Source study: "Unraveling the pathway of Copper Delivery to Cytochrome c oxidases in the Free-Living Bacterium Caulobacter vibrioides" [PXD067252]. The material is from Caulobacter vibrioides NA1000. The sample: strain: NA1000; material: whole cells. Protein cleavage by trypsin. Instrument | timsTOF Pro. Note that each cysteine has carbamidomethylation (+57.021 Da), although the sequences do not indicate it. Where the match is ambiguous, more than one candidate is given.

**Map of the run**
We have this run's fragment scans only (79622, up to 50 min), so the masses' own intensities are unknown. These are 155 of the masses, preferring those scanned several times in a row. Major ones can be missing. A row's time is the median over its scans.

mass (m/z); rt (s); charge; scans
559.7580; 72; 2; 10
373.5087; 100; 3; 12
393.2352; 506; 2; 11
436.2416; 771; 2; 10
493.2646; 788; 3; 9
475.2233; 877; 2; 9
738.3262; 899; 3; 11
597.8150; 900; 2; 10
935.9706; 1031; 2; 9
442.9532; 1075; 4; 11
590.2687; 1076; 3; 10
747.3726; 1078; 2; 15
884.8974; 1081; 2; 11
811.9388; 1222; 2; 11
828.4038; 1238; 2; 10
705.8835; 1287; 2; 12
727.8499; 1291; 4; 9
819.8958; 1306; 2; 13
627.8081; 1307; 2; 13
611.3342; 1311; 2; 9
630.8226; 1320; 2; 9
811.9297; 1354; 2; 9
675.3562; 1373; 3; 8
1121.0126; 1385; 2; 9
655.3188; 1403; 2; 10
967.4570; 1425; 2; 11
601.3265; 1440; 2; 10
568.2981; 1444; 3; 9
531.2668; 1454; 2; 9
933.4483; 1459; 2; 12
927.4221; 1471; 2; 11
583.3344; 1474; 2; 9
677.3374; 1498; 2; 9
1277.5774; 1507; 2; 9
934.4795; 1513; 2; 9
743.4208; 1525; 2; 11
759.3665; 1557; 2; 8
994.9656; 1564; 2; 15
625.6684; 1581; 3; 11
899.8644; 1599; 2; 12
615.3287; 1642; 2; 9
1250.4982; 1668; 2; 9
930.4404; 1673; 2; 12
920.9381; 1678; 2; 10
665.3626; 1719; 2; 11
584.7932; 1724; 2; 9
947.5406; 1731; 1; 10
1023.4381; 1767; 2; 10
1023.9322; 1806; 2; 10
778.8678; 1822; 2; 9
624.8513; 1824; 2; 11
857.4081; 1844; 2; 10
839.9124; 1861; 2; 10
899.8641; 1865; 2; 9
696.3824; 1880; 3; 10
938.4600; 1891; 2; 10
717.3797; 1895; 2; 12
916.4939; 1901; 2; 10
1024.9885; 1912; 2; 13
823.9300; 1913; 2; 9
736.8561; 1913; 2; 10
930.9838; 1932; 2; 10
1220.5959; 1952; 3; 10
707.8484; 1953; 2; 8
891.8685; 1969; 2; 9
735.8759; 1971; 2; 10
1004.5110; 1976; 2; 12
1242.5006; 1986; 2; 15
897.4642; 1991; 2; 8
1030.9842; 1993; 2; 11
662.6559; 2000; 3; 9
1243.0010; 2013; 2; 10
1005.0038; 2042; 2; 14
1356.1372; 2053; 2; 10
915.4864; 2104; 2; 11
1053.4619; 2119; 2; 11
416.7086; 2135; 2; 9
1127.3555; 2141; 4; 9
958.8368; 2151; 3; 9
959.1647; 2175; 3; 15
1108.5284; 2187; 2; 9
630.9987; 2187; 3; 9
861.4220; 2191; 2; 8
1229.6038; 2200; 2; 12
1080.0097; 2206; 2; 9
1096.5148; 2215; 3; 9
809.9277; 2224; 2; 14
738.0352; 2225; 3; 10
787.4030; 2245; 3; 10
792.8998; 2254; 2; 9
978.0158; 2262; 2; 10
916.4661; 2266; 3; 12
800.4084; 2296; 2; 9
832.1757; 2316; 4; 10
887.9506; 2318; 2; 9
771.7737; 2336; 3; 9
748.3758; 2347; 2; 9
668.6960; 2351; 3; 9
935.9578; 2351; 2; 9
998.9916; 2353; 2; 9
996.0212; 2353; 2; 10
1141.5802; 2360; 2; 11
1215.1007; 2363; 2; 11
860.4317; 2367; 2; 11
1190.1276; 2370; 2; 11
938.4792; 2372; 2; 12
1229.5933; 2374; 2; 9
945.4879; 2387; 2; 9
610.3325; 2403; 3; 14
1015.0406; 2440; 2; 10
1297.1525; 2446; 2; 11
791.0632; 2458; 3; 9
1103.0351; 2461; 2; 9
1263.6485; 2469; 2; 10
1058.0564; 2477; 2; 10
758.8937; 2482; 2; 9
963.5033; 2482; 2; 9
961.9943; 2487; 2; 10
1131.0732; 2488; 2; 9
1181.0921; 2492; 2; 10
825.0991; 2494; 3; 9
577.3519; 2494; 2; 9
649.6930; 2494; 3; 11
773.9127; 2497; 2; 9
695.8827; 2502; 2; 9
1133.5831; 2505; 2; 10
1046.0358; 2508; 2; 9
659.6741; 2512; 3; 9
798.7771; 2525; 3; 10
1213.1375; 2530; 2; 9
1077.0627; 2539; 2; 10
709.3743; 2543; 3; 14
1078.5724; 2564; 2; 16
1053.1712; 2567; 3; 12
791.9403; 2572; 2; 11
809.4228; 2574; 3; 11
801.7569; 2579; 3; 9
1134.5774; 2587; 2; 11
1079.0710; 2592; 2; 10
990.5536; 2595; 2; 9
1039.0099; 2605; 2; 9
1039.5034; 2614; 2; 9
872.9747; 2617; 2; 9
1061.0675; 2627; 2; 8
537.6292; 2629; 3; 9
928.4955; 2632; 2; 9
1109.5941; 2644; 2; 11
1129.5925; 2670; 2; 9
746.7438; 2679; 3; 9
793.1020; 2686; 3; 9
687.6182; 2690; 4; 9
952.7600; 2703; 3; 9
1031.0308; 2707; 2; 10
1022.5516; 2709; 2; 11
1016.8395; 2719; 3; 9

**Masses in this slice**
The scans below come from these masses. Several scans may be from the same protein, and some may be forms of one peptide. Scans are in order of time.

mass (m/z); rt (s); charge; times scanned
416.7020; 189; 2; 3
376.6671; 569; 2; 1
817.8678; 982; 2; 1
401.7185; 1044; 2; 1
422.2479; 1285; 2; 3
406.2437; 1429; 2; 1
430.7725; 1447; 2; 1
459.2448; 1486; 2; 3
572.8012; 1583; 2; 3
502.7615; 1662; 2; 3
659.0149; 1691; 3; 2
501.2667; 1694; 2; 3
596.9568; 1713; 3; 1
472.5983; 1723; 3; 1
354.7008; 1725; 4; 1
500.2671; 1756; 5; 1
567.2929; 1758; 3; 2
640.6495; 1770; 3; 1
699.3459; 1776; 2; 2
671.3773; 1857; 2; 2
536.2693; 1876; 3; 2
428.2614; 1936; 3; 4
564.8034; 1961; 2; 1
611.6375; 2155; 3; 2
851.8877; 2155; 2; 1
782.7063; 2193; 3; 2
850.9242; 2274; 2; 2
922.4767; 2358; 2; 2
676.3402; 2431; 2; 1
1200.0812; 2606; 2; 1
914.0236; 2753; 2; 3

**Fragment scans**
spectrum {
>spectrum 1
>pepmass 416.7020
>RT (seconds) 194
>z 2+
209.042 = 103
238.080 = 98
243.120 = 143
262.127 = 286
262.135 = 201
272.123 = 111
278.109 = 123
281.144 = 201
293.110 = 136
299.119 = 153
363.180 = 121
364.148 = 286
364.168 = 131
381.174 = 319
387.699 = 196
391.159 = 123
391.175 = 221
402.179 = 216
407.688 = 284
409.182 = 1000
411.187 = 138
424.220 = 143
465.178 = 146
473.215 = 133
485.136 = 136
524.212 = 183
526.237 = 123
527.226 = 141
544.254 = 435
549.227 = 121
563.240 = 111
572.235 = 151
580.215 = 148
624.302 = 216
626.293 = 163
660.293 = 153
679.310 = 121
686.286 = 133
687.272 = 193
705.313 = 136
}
Proposed peptide: HAAEYNK (0.90)
Explained peaks:
409.182  b(4)
544.254  a(5)
262.127  b(3)-H2O
364.148  int AEY
407.688  p-H2O++
391.175  b(4)-H2O
624.302  y(5)
572.235  b(5)
424.220  y(3)
686.286  b(6)
272.123  int AAE

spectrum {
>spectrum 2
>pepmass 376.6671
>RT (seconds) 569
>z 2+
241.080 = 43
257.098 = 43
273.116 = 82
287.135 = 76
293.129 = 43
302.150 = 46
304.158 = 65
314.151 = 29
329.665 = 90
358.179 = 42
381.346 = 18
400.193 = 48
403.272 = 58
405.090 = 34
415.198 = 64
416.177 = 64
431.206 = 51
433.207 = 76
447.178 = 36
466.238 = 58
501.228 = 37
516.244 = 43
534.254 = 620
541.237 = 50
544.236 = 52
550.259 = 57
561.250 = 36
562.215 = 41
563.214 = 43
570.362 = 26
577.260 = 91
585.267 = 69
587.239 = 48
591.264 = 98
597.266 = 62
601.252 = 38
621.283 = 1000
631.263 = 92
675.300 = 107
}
Proposed peptide: not identified

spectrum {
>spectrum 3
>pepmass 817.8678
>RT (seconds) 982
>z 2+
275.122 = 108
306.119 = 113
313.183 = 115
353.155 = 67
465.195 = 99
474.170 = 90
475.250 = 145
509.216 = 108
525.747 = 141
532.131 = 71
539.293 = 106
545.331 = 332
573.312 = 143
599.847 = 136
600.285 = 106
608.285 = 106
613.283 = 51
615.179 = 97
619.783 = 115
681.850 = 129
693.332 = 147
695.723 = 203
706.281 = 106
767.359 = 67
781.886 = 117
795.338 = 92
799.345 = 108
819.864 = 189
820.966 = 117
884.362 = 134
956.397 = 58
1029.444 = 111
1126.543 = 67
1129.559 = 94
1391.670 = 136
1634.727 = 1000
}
Proposed peptide: ADGHQVAYGTCYHR (0.90)
Explained peaks:
475.250  y(3)
509.216  b(5)
608.285  b(6)
956.397  y(7)

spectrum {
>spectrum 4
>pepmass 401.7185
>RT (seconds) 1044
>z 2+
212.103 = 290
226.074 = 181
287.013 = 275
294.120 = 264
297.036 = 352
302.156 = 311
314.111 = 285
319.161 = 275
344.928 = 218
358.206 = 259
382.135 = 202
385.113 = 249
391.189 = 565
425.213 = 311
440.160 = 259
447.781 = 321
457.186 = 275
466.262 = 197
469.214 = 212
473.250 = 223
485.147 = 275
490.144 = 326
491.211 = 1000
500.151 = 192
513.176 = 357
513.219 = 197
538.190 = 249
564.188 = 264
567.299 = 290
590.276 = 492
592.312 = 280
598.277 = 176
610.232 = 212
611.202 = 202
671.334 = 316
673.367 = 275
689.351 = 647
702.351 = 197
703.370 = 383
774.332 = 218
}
Proposed peptide: VLVGDDGK (0.98)
Explained peaks:
491.211  y(5)
590.276  y(6)
703.370  y(7)
319.161  y(3)
466.262  b(5)-H2O

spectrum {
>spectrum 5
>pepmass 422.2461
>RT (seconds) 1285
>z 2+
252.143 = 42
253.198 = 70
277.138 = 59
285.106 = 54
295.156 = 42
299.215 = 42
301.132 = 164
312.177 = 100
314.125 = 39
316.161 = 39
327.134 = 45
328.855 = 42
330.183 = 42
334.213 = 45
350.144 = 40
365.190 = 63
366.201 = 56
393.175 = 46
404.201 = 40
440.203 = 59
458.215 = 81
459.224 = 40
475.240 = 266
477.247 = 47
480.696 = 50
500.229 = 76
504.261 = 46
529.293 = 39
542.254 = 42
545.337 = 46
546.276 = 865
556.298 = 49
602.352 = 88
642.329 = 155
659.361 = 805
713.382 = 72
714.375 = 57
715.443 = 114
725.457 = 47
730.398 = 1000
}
Proposed peptide: IALAYHR (0.99)
Explained peaks:
730.398  y(6)
546.276  y(4)
659.361  y(5)
475.240  y(3)
301.132  int YH
642.329  y(5)-NH3
312.177  y(2)
458.215  y(3)-NH3
330.183  y(5)++

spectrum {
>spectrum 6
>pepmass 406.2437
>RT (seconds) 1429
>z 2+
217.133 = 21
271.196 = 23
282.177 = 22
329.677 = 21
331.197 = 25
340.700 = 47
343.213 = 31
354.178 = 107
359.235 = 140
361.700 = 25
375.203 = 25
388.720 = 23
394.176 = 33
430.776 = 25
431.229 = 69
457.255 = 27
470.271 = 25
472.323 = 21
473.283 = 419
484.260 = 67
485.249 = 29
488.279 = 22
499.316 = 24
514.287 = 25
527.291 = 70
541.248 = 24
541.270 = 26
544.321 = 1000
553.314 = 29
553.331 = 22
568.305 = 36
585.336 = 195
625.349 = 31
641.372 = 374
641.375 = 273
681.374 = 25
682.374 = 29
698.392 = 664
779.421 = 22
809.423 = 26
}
Proposed peptide: LGPANALR (0.99)
Explained peaks:
544.321  y(5)
698.392  y(7)
473.283  y(4)
641.372  y(6)
359.235  y(3)
354.178  int PANA
527.291  y(5)-NH3
681.374  y(7)-NH3

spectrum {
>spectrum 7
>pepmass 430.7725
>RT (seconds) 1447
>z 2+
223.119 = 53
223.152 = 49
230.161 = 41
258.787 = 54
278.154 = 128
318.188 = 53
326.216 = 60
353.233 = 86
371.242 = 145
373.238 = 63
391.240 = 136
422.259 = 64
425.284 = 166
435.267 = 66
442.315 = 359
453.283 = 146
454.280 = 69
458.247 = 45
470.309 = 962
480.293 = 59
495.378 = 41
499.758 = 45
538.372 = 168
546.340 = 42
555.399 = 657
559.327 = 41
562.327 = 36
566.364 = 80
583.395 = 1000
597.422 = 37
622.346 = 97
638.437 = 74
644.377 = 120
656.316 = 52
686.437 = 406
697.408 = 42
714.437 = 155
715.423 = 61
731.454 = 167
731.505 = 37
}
Proposed peptide: RTLVLMK (0.98)
Explained peaks:
583.395  b(5)
470.309  b(4)
555.399  a(5)
686.437  y(6)-H2O
442.315  a(4)
714.437  b(6)
453.283  b(4)-NH3
371.242  b(3)
391.240  y(3)
278.154  y(2)
353.233  b(3)-H2O
566.364  b(5)-NH3
422.259  p-NH3++
697.408  b(6)-NH3
230.161  a(2)

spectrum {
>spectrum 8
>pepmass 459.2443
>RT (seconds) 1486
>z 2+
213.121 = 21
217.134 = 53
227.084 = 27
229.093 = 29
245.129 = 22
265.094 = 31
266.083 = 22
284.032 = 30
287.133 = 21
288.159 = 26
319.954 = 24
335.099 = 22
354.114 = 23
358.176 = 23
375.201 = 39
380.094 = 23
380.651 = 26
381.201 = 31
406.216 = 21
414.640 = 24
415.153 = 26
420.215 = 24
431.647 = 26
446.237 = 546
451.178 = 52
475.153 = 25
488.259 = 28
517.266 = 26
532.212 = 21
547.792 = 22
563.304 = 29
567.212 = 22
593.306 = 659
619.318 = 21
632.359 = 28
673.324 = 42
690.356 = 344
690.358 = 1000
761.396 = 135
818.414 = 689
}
Proposed peptide: VGAPFAAER (0.99)
Explained peaks:
818.414  y(8)
593.306  y(5)
446.237  y(4)
690.356  y(6)
761.396  y(7)
217.134  int PF-CO
375.201  y(3)
381.201  y(7)++
358.176  y(3)-NH3
245.129  int PF
287.133  y(2)-NH3

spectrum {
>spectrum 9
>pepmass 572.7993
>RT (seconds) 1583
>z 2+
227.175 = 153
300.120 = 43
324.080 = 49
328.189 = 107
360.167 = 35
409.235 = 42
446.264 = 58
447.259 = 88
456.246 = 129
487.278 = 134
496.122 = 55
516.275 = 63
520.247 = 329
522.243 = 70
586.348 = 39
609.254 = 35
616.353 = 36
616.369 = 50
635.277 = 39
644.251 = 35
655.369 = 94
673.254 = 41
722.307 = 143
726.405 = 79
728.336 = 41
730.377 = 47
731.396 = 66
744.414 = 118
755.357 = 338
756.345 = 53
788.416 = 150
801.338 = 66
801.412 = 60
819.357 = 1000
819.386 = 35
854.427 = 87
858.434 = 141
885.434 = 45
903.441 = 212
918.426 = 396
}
Proposed peptide: IIVPSDPM[Oxidation]EK (0.99)
Explained peaks:
819.357  y(7)
918.426  y(8)
755.357  y(7)-CH4SO
520.247  y(4)
227.175  b(2)
722.307  y(6)
456.246  y(4)-CH4SO
854.427  y(8)-CH4SO
801.338  y(7)-H2O
300.120  int PSD
673.254  int PSDPM[Oxidation]E
635.277  y(5)
Likely co-fragmented peptide: HLVHVSAIGADVNSPAK, 3+, precursor 572.31. Ions: b(4) 487.278, b(5) 586.348, y(7) 730.377, b(7) 744.414, y(8) 801.412, y(9) 858.434

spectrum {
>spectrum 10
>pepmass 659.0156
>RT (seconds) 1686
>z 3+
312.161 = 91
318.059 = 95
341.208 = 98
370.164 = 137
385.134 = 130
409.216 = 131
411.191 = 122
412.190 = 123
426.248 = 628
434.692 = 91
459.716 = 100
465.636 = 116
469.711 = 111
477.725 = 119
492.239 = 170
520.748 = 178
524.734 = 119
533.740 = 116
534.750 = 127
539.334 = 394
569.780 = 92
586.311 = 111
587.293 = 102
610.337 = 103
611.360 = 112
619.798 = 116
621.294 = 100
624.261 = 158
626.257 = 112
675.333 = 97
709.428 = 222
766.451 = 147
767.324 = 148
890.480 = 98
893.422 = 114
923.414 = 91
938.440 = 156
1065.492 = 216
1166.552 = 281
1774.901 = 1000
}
Proposed peptide: TVPDDGKEPAGAAGVALPPGR (0.90)
Explained peaks:
1774.901  y(19)
426.248  y(4)
539.334  y(5)
709.428  y(7)
766.451  y(8)
409.216  y(4)-NH3
385.134  int PDDG
569.780  b(12)++
312.161  y(3)-NH3

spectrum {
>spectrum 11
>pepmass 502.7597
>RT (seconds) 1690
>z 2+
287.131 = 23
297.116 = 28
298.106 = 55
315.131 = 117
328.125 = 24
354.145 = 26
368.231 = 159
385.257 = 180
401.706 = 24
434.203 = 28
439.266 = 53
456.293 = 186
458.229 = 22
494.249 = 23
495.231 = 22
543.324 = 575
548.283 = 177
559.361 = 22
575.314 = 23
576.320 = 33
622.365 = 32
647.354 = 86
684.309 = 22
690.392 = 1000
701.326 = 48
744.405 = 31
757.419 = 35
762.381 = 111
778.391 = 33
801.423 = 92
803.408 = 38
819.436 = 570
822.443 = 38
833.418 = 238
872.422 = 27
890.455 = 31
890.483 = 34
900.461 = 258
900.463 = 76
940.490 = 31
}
Proposed peptide: NAEFSAPLR (0.99)
Explained peaks:
690.392  y(6)
543.324  y(5)
819.436  y(7)
456.293  y(4)
385.257  y(3)
368.231  y(3)-NH3
315.131  b(3)
801.423  y(7)-H2O
298.106  b(3)-NH3
439.266  y(4)-NH3
890.483  y(8)
297.116  b(3)-H2O
401.706  y(7)-NH3++
494.249  p-NH3++
287.131  a(3)
Likely co-fragmented peptide: TAADVIEMR, 2+, precursor 503.25. Ions: y(4) 548.283, y(5) 647.354, y(6) 762.381, y(7) 833.418

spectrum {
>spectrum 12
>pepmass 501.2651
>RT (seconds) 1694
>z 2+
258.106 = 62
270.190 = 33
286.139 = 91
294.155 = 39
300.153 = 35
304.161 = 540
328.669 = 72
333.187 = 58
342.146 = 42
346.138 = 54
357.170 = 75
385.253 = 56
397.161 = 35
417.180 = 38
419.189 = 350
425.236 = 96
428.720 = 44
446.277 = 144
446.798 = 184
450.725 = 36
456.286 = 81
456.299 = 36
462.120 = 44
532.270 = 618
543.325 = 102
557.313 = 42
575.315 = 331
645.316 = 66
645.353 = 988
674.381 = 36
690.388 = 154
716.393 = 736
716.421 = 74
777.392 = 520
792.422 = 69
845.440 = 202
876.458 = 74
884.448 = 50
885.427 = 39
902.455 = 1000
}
Proposed peptide: VGEALLDER (0.99)
Explained peaks:
902.455  y(8)
645.353  y(5)
716.393  y(6)
532.270  y(4)
304.161  y(2)
419.189  y(3)
845.440  y(7)
286.139  b(3)
357.170  b(4)
258.106  int GEA
884.448  y(8)-H2O
885.427  y(8)-NH3

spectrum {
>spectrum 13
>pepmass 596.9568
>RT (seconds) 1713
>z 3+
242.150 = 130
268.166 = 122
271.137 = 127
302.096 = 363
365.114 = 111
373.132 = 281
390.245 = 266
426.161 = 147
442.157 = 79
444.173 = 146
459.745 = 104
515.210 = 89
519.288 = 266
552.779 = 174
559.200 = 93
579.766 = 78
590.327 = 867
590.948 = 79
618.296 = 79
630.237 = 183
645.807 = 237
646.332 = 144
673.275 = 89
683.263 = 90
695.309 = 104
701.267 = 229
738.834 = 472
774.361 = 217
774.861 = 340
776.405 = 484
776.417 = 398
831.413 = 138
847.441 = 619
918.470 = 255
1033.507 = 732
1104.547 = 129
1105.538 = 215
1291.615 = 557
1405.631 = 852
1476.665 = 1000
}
Proposed peptide: GALAADGEADAAWAESKR (0.99)
Explained peaks:
1476.665  y(14)
590.327  y(5)
1405.631  y(13)
1033.507  y(9)
847.441  y(7)
776.405  y(6)
738.834  y(14)++
302.096  int DGE
774.861  y(15)++ 13C
390.245  y(3)
519.288  y(4)
918.470  y(8)
645.807  y(12)++
774.361  y(15)++
552.779  y(10)++
242.150  b(3)
1104.547  y(10)
459.745  y(8)++
590.948  p-H2O+++

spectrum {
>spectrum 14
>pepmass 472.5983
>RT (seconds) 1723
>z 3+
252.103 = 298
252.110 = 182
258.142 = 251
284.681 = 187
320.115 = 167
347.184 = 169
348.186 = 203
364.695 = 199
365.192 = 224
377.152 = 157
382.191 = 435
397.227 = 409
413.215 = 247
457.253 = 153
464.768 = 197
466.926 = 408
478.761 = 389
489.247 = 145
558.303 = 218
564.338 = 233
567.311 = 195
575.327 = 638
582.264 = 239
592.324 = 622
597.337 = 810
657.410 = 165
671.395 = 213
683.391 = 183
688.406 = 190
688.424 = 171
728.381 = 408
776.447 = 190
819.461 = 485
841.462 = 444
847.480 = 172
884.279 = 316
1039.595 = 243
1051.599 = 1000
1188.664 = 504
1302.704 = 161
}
Proposed peptide: LNHPLLMHIAEK (0.99)
Explained peaks:
1051.599  y(9)
597.337  y(5)
575.327  b(5)
1188.664  y(10)
819.461  b(7)
841.462  y(7)
382.191  int LMH
466.926  p-NH3+++
728.381  y(6)
478.761  b(8)++
258.142  y(2)-H2O
365.192  b(3)
558.303  b(5)-NH3
671.395  b(6)-NH3
364.695  y(6)++
688.406  b(6)
252.110  int NH
347.184  b(3)-H2O
1302.704  y(11)

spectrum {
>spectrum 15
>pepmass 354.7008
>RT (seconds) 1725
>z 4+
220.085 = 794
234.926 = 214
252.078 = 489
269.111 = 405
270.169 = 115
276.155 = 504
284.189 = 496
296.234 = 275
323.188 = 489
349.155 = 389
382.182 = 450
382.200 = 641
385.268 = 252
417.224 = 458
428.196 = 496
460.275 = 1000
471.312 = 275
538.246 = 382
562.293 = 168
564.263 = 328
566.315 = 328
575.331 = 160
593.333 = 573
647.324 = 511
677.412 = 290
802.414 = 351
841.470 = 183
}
Proposed peptide: LNHPLLMHIAEK (0.90)
Explained peaks:
460.275  y(4)
276.155  y(2)
802.414  b(7)-NH3
841.470  y(7)
575.331  b(5)

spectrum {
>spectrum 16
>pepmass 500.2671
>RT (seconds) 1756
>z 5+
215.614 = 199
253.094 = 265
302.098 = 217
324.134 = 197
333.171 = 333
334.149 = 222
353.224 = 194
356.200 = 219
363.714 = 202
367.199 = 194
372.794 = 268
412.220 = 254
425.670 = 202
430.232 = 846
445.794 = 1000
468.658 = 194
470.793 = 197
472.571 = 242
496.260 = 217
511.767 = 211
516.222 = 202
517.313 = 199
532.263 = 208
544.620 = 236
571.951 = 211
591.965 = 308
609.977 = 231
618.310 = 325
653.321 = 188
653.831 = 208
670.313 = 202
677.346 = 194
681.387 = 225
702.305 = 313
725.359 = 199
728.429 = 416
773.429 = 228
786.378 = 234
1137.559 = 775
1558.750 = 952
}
Proposed peptide: VRPPKEGEEDPAHDVLGLKPGEK (0.65); alternatively IRPPKEGEDDPAHDVLGLKPGEK (0.25)
Explained peaks (top candidate):
430.232  y(4)
1137.559  b(10)
728.429  y(7)
333.171  y(3)
412.220  y(4)-H2O
356.200  y(7)-NH3++
511.767  b(9)++
470.793  y(9)++
353.224  b(3)
653.321  b(12)++

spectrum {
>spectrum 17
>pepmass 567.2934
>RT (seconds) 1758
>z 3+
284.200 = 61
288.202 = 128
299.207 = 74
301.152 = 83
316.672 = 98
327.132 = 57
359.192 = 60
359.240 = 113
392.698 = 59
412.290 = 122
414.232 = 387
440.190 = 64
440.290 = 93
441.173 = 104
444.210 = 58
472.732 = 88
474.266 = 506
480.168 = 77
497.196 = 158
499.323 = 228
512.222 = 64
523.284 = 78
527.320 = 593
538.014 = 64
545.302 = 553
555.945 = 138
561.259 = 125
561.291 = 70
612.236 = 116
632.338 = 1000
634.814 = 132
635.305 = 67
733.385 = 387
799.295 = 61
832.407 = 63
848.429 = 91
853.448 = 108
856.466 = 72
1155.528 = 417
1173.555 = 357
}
Proposed peptide: DKGLLPDNNTSADAIR (0.99)
Explained peaks:
632.338  y(6)
527.320  b(5)
545.302  y(5)
474.266  y(4)
1155.528  y(11)-H2O
414.232  b(4)
733.385  y(7)
1173.555  y(11)
499.323  a(5)
634.814  y(12)-H2O++
288.202  y(2)
412.290  int KGLL
359.240  y(3)
853.448  b(8)
441.173  int PDNN
316.672  y(6)++
472.732  y(9)-NH3++
301.152  b(3)
299.207  int KGL
561.291  p-H2O+++
635.305  y(12)-NH3++
284.200  int GLL
327.132  int PDN

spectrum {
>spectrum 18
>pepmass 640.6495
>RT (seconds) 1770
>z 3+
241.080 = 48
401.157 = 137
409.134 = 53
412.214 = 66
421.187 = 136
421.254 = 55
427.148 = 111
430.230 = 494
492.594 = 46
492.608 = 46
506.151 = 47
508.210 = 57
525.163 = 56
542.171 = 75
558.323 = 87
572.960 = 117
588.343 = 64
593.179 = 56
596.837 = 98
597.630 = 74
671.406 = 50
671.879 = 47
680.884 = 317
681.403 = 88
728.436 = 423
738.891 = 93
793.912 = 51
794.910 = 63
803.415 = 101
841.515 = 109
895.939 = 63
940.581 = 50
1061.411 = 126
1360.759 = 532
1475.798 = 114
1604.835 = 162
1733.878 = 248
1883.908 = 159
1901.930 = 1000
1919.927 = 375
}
Proposed peptide: EGEEDPAHDVLGLKPGEK (0.99)
Explained peaks:
1360.759  y(13)
430.230  y(4)
728.436  y(7)
1919.927  p
680.884  y(13)++
1733.878  y(16)
1604.835  y(15)
421.187  int DPAH
1061.411  b(10)-H2O
1475.798  y(14)
427.148  b(4)-H2O
841.515  y(8)
596.837  y(11)++
558.323  y(5)
542.171  b(5)-H2O
412.214  y(4)-H2O
895.939  y(17)++
421.254  y(8)++
793.912  y(15)-H2O++
671.406  y(6)
940.581  y(9)
671.879  y(13)-H2O++

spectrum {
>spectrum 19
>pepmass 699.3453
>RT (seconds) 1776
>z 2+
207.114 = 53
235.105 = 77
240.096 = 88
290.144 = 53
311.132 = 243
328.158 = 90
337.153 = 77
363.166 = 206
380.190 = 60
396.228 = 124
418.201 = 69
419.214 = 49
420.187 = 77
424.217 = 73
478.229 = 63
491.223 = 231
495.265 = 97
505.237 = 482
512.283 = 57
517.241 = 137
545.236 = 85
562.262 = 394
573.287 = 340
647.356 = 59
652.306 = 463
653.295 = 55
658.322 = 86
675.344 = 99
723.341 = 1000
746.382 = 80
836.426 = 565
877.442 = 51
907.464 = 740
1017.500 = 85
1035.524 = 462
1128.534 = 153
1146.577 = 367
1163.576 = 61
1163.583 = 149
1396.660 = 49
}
Proposed peptide: AYQQALAFSQDR (0.99)
Explained peaks:
723.341  y(6)
907.464  y(8)
836.426  y(7)
505.237  y(4)
652.306  y(5)
1035.524  y(9)
562.262  b(5)
573.287  y(10)-H2O++
491.223  b(4)
363.166  b(3)
1163.583  y(10)
675.344  b(6)
658.322  b(6)-NH3
545.236  b(5)-NH3
1017.500  y(9)-H2O
746.382  b(7)
420.187  int YQQ
235.105  b(2)
418.201  y(3)
290.144  y(2)
207.114  a(2)

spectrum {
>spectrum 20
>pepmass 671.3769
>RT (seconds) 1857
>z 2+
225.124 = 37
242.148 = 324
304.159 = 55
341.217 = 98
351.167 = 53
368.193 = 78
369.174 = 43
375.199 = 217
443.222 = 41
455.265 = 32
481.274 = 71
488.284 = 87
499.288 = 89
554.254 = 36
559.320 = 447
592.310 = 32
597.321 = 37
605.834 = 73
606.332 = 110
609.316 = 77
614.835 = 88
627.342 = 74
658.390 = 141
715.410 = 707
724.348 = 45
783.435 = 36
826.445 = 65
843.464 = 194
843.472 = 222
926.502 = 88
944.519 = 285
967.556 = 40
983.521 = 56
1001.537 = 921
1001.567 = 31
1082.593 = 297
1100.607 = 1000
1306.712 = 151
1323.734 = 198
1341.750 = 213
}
Proposed peptide: LQVGTQGVAIAER (0.99)
Explained peaks:
1100.607  y(11)
1001.537  y(10)
715.410  y(7)
559.320  y(5)
242.148  b(2)
1082.593  y(11)-H2O
944.519  y(9)
843.472  y(8)
375.199  y(3)
1341.750  p
658.390  y(6)
341.217  b(3)
499.288  b(5)
614.835  y(12)++
926.502  y(9)-H2O
488.284  y(4)
627.342  b(6)
605.834  y(12)-H2O++
481.274  b(5)-H2O
826.445  y(8)-NH3
983.521  y(10)-H2O
304.159  y(2)
967.556  b(10)
225.124  b(2)-NH3
783.435  b(8)

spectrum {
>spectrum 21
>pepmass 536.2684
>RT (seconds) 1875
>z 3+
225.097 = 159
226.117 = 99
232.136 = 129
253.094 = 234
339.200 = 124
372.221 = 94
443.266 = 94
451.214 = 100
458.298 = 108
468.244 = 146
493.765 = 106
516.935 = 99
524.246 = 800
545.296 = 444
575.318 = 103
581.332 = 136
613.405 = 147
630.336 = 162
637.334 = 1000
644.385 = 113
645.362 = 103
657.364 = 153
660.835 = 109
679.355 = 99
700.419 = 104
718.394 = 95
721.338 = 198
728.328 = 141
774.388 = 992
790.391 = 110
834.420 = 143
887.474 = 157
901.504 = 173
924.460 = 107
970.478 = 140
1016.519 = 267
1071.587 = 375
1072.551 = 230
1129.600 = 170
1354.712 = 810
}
Proposed peptide: DHPQIEIHIYEGR (0.99)
Explained peaks:
637.334  y(5)
774.388  y(6)
1354.712  y(11)
524.246  y(4)
1016.519  y(8)
253.094  b(2)
1129.600  y(9)
225.097  a(2)
887.474  y(7)
468.244  int PQIE
970.478  b(8)
581.332  int PQIEI
232.136  y(2)
339.200  int PQI
226.117  int PQ
718.394  int PQIEIH

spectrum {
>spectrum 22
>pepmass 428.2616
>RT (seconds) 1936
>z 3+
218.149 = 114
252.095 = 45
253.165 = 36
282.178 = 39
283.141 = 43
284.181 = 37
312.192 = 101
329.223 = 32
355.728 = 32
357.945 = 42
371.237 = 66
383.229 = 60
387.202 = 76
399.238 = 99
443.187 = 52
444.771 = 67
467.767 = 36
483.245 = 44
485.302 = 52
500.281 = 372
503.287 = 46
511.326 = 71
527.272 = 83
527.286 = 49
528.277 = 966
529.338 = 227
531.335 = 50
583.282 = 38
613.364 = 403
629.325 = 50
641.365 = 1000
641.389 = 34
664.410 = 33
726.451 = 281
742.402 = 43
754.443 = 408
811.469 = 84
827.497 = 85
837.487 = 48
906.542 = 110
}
Proposed peptide: LREELLTPIAK (0.99)
Explained peaks:
641.365  b(5)
528.277  b(4)
754.443  b(6)
613.364  a(5)
500.281  a(4)
726.451  a(6)
529.338  y(5)
218.149  y(2)
312.192  int LTP
399.238  b(3)
511.326  y(5)-H2O
371.237  a(3)
383.229  int TPIA
837.487  b(7)-H2O
467.767  b(8)-H2O++
253.165  b(2)-NH3

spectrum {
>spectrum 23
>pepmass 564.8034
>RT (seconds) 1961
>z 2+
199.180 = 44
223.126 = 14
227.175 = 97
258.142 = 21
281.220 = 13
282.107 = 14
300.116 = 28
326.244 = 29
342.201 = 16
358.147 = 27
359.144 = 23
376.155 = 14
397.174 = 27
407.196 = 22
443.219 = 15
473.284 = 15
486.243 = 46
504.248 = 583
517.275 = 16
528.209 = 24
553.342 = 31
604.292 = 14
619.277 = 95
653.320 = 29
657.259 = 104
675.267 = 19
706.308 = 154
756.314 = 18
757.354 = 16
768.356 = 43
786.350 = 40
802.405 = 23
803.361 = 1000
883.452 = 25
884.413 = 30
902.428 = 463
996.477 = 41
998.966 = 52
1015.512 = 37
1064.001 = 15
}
Compared with scan 9, this peptide measures about 15.99 Da lighter. Shared peaks include scan 9's b(2). Moved by the same mass: that scan's y(4) to 504.248, y(5) to 619.277, y(6) to 706.308, y(7) to 803.361, y(8) to 902.428.
Proposed peptide: IIVPSDPMEK (0.99)
Explained peaks:
803.361  y(7)
504.248  y(4)
902.428  y(8)
706.308  y(6)
657.259  int PSDPME
227.175  b(2)
619.277  y(5)
486.243  y(4)-H2O
199.180  a(2)
1015.512  y(9)
884.413  y(8)-H2O
326.244  b(3)
397.174  int PSDP
528.209  int PSDPM
407.196  y(3)
258.142  y(2)-H2O

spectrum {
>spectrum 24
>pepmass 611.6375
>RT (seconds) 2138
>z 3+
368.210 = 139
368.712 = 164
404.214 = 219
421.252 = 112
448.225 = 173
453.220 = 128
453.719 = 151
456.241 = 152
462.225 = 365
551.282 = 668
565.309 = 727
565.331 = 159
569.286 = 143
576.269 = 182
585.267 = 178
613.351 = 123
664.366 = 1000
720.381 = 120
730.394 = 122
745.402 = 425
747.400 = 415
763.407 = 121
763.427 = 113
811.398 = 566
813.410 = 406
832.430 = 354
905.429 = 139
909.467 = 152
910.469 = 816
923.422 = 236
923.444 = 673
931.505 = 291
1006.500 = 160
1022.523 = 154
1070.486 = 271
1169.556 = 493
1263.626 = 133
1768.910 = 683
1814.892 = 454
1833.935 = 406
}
Proposed peptide: LGIHGSPTCVM[Oxidation]LFEGAK (0.99)
Explained peaks:
664.366  y(6)
910.469  y(8)
565.309  b(6)
923.444  b(9)
551.282  y(5)
811.398  y(7)
1169.556  b(11)
745.402  b(8)-H2O
747.400  y(7)-CH4SO
462.225  b(9)++
1070.486  y(9)
404.214  y(4)
576.269  b(11)-H2O++
585.267  b(11)++
1006.500  y(9)-CH4SO
1022.523  b(10)
905.429  b(9)-H2O
453.220  b(9)-H2O++
763.407  b(8)
421.252  b(4)

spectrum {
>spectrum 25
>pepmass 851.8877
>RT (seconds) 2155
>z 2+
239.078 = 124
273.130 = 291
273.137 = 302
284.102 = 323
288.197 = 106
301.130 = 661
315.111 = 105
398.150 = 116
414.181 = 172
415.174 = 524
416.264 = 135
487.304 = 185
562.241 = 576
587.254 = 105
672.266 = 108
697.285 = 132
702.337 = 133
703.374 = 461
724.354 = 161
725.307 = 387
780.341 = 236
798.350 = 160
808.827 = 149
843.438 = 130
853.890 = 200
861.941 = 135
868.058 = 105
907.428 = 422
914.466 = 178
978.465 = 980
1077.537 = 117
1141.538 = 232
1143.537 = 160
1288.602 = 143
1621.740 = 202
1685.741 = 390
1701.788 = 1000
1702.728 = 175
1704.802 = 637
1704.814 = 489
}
Proposed peptide: NWNFYAGM[Oxidation]SEAQIR (0.99)
Explained peaks:
978.465  y(9)
301.130  b(2)
562.241  b(4)
415.174  b(3)
703.374  y(6)
907.428  y(8)
725.307  b(5)
284.102  b(2)-NH3
273.137  a(2)
1141.538  y(10)
487.304  y(4)
914.466  y(9)-CH4SO
1288.602  y(11)
416.264  y(3)
843.438  y(8)-CH4SO
1077.537  y(10)-CH4SO
398.150  b(3)-NH3

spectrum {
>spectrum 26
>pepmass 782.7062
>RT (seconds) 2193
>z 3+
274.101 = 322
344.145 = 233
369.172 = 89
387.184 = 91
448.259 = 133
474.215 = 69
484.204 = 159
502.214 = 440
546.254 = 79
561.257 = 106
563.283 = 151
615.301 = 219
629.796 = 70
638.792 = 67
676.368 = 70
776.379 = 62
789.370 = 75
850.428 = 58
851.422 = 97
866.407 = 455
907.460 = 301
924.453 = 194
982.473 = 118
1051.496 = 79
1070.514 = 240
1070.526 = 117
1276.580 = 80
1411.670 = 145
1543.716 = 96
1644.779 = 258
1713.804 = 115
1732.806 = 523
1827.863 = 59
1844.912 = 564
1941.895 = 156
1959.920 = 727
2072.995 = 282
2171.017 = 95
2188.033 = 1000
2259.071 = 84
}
Proposed peptide: SADLDLSTEDKTYGSSIDAVMK (0.99)
Explained peaks:
2188.033  y(20)
1959.920  y(18)
1844.912  y(17)
866.407  y(16)++
502.214  b(5)
274.101  b(3)
907.460  y(9)
2072.995  y(19)
1644.779  y(15)
1070.514  y(10)
344.145  int DLD
615.301  b(6)
484.204  b(5)-H2O
1941.895  y(18)-H2O
563.283  y(5)
448.259  y(4)
1713.804  y(16)-H2O
1543.716  y(14)
2171.017  y(20)-NH3
387.184  b(4)
369.172  b(4)-H2O
2259.071  y(21)
1276.580  b(12)
546.254  y(5)-NH3
629.796  b(12)-H2O++
676.368  y(6)
474.215  a(5)
638.792  b(12)++
1827.863  y(17)-NH3
850.428  y(8)

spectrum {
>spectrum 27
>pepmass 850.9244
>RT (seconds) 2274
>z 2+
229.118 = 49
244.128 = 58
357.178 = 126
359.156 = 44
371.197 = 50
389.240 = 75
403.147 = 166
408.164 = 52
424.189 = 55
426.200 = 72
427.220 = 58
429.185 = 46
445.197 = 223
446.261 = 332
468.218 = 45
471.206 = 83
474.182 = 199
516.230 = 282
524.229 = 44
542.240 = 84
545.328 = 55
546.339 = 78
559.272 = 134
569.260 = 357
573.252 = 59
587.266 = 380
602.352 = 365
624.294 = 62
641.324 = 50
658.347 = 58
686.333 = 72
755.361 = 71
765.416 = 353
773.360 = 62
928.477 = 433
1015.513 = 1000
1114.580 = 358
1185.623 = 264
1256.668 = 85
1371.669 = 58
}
Proposed peptide: TDIDAAVSYYGVGIEK (0.99)
Explained peaks:
1015.513  y(9)
928.477  y(8)
587.266  b(6)
602.352  y(6)
1114.580  y(10)
569.260  b(6)-H2O
765.416  y(7)
446.261  y(4)
516.230  b(5)
1185.623  y(11)
445.197  b(4)
559.272  a(6)
357.178  int DAAV
1256.668  y(12)
389.240  y(3)
686.333  b(7)
755.361  b(8)-H2O
773.360  b(8)
1371.669  y(13)
545.328  y(5)
229.118  int DI

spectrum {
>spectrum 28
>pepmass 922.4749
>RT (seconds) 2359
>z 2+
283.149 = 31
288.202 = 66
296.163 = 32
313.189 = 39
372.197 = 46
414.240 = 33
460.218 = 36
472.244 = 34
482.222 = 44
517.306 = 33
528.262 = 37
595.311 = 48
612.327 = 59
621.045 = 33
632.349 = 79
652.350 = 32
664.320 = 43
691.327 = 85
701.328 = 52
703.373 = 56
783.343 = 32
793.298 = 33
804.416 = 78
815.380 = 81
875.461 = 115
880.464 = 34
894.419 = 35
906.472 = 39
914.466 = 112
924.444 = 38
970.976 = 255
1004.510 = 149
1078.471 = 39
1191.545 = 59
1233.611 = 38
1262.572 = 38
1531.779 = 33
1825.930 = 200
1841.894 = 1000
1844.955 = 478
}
Proposed peptide: QALADLDLEATADSAAIR (0.90)
Explained peaks:
1004.510  y(10)
875.461  y(9)
804.416  y(8)
288.202  y(2)
612.327  b(6)
703.373  y(7)
595.311  b(6)-NH3
482.222  b(5)-NH3
313.189  b(3)
1531.779  y(15)
517.306  y(5)
296.163  b(3)-NH3

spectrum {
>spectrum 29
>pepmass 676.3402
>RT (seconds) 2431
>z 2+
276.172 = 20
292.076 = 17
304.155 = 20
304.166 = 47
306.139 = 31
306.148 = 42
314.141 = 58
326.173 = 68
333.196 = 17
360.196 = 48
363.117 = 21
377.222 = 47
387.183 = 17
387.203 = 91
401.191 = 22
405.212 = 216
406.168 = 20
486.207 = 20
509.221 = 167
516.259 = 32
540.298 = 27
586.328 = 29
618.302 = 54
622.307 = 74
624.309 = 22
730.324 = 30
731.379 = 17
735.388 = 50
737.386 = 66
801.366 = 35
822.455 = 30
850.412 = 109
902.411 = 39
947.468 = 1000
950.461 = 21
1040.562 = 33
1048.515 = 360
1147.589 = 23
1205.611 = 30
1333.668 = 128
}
Proposed peptide: FGVTPDLICMAK (0.99)
Explained peaks:
947.468  y(8)
1048.515  y(9)
405.212  b(4)
509.221  y(4)
850.412  y(7)
387.203  b(4)-H2O
622.307  y(5)
326.173  int PDL
735.388  y(6)
304.166  b(3)
730.324  int PDLICM
1147.589  y(10)
363.117  int CMA
276.172  a(3)
292.076  int CM

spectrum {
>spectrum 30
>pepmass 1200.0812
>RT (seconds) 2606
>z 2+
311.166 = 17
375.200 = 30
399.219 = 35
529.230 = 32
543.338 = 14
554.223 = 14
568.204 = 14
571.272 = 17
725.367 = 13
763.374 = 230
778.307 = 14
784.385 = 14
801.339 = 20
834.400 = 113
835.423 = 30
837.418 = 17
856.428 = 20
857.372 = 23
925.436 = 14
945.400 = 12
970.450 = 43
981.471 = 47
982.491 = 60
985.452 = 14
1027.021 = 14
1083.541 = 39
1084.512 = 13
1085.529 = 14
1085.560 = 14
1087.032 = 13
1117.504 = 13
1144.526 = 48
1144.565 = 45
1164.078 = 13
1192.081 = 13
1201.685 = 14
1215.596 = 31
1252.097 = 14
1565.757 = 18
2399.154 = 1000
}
Proposed peptide: VEAVDGGGDGLLTAYFAPQYEAR (0.99)
Explained peaks:
2399.154  p
763.374  y(6)
834.400  y(7)
1144.526  y(9)
981.471  y(8)
970.450  b(11)
1083.541  b(12)
399.219  b(4)
1215.596  y(10)
375.200  y(3)
857.372  b(10)
1565.757  b(16)
571.272  b(6)

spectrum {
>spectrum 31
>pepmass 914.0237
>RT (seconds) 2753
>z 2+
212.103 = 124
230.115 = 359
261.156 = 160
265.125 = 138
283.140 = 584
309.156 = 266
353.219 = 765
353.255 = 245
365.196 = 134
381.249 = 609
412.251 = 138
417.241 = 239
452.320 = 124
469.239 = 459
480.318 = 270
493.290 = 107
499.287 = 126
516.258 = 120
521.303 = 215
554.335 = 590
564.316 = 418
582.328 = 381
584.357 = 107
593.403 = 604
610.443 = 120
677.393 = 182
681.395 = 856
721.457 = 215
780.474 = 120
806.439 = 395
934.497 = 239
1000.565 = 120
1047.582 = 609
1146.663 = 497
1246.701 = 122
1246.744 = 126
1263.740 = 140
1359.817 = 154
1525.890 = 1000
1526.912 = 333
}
Proposed peptide: AASAPAIVVIQEIFGVNK (0.99)
Explained peaks:
681.395  b(8)
353.219  int APAI
381.249  int PAIV
1047.582  y(9)
593.403  int PAIVVI
554.335  a(7)
283.140  b(4)-H2O
1146.663  y(10)
469.239  b(6)
564.316  y(5)
806.439  y(7)
582.328  b(7)
230.115  b(3)
1526.912  y(14)
480.318  int PAIVV
417.241  y(4)
934.497  y(8)
677.393  y(6)
261.156  y(2)
1263.740  b(13)
212.103  b(3)-H2O
1246.701  b(13)-NH3
780.474  b(9)

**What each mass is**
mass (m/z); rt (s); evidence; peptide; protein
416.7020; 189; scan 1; HAAEYNK; DnaJ domain protein (A0A0H3CDY5)
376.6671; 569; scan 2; unknown; -
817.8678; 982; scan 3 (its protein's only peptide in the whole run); ADGHQVAYGTCYHR; Lipoprotein (A0A0H3CAA7) (rests on one peptide)
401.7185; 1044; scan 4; VLVGDDGK; 3-methylmercaptopropionyl-CoA dehydrogenase (A0A0H3CCF5)
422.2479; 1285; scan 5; IALAYHR; aptA
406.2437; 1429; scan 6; LGPANALR; 3-methylmercaptopropionyl-CoA dehydrogenase (A0A0H3CCF5)
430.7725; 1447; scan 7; RTLVLMK; 3-methylmercaptopropionyl-CoA dehydrogenase (A0A0H3CCF5)
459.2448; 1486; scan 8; VGAPFAAER; aptA
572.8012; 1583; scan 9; IIVPSDPM[Oxidation]EK; Nucleoside permease nupC (A0A0H3C8D8)
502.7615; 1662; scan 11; NAEFSAPLR; peptidoglycan lytic exotransglycosylase (A0A0H3CDC9)
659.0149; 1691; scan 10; TVPDDGKEPAGAAGVALPPGR; peptidoglycan lytic exotransglycosylase (A0A0H3CDC9)
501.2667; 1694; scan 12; VGEALLDER; Nucleoside permease nupC (A0A0H3C8D8)
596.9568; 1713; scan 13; GALAADGEADAAWAESKR; 3-methylmercaptopropionyl-CoA dehydrogenase (A0A0H3CCF5)
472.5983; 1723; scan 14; LNHPLLMHIAEK; Carboxymethylenebutenolidase (A0A0H3CEA0)
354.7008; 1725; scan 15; LNHPLLMHIAEK; Carboxymethylenebutenolidase (A0A0H3CEA0)
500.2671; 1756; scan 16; VRPPKEGEEDPAHDVLGLKPGEK (uncertain); DnaJ domain protein (A0A0H3CDY5), if the peptide is right
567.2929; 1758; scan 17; DKGLLPDNNTSADAIR; peptidoglycan lytic exotransglycosylase (A0A0H3CDC9)
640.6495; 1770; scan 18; EGEEDPAHDVLGLKPGEK; DnaJ domain protein (A0A0H3CDY5)
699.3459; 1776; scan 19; AYQQALAFSQDR; 3-methylmercaptopropionyl-CoA dehydrogenase (A0A0H3CCF5)
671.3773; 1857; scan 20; LQVGTQGVAIAER; 3-methylmercaptopropionyl-CoA dehydrogenase (A0A0H3CCF5)
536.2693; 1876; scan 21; DHPQIEIHIYEGR; Carboxymethylenebutenolidase (A0A0H3CEA0)
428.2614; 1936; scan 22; LREELLTPIAK; 3-methylmercaptopropionyl-CoA dehydrogenase (A0A0H3CCF5)
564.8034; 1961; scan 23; IIVPSDPMEK; Nucleoside permease nupC (A0A0H3C8D8)
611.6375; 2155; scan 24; LGIHGSPTCVM[Oxidation]LFEGAK; 3-methylmercaptopropionyl-CoA dehydrogenase (A0A0H3CCF5)
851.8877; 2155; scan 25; NWNFYAGM[Oxidation]SEAQIR; DnaJ domain protein (A0A0H3CDY5)
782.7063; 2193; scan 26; SADLDLSTEDKTYGSSIDAVMK; Nucleoside permease nupC (A0A0H3C8D8)
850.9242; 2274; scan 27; TDIDAAVSYYGVGIEK; Carboxymethylenebutenolidase (A0A0H3CEA0)
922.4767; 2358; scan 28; QALADLDLEATADSAAIR; DnaJ domain protein (A0A0H3CDY5)
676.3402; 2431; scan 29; FGVTPDLICMAK; aptA
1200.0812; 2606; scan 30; VEAVDGGGDGLLTAYFAPQYEAR; peptidoglycan lytic exotransglycosylase (A0A0H3CDC9)
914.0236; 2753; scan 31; AASAPAIVVIQEIFGVNK; Carboxymethylenebutenolidase (A0A0H3CEA0)

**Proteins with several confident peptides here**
- Scans 1, 18, 25 and 28: 4 peptides of DnaJ domain protein (CCNA_03105, A0A0H3CDY5). These scans cover residues 21-38, 70-90 and 158-175 of its 216 residues. Scan 16 may belong here too.
- Scans 4, 6, 7, 13, 19, 20, 22 and 24: 8 peptides of 3-methylmercaptopropionyl-CoA dehydrogenase (CCNA_03504, A0A0H3CCF5). These scans cover residues 249-264, 272-288, 311-335, 358-364, 398-408 and 548-565 of its 603 residues.
- Scans 5, 8 and 29: 3 peptides of Omega-aminotransferase (aptA, Q9A3Q9). These scans cover residues 122-128 and 261-281 of its 439 residues.
- Scans 9, 12, 23 and 26: 3 peptides of Nucleoside permease nupC (CCNA_02171, A0A0H3C8D8). These scans cover residues 229-260 and 350-358 of its 426 residues.
- Scans 10, 11, 17 and 30: 4 peptides of peptidoglycan lytic exotransglycosylase (CCNA_03856, A0A0H3CDC9). These scans cover residues 122-144, 148-156, 254-269 and 295-315 of its 395 residues.
- Scans 14, 15, 21, 27 and 31: 4 peptides of Carboxymethylenebutenolidase (CCNA_03874, A0A0H3CEA0). These scans cover residues 23-40, 134-149, 157-168 and 186-198 of its 231 residues.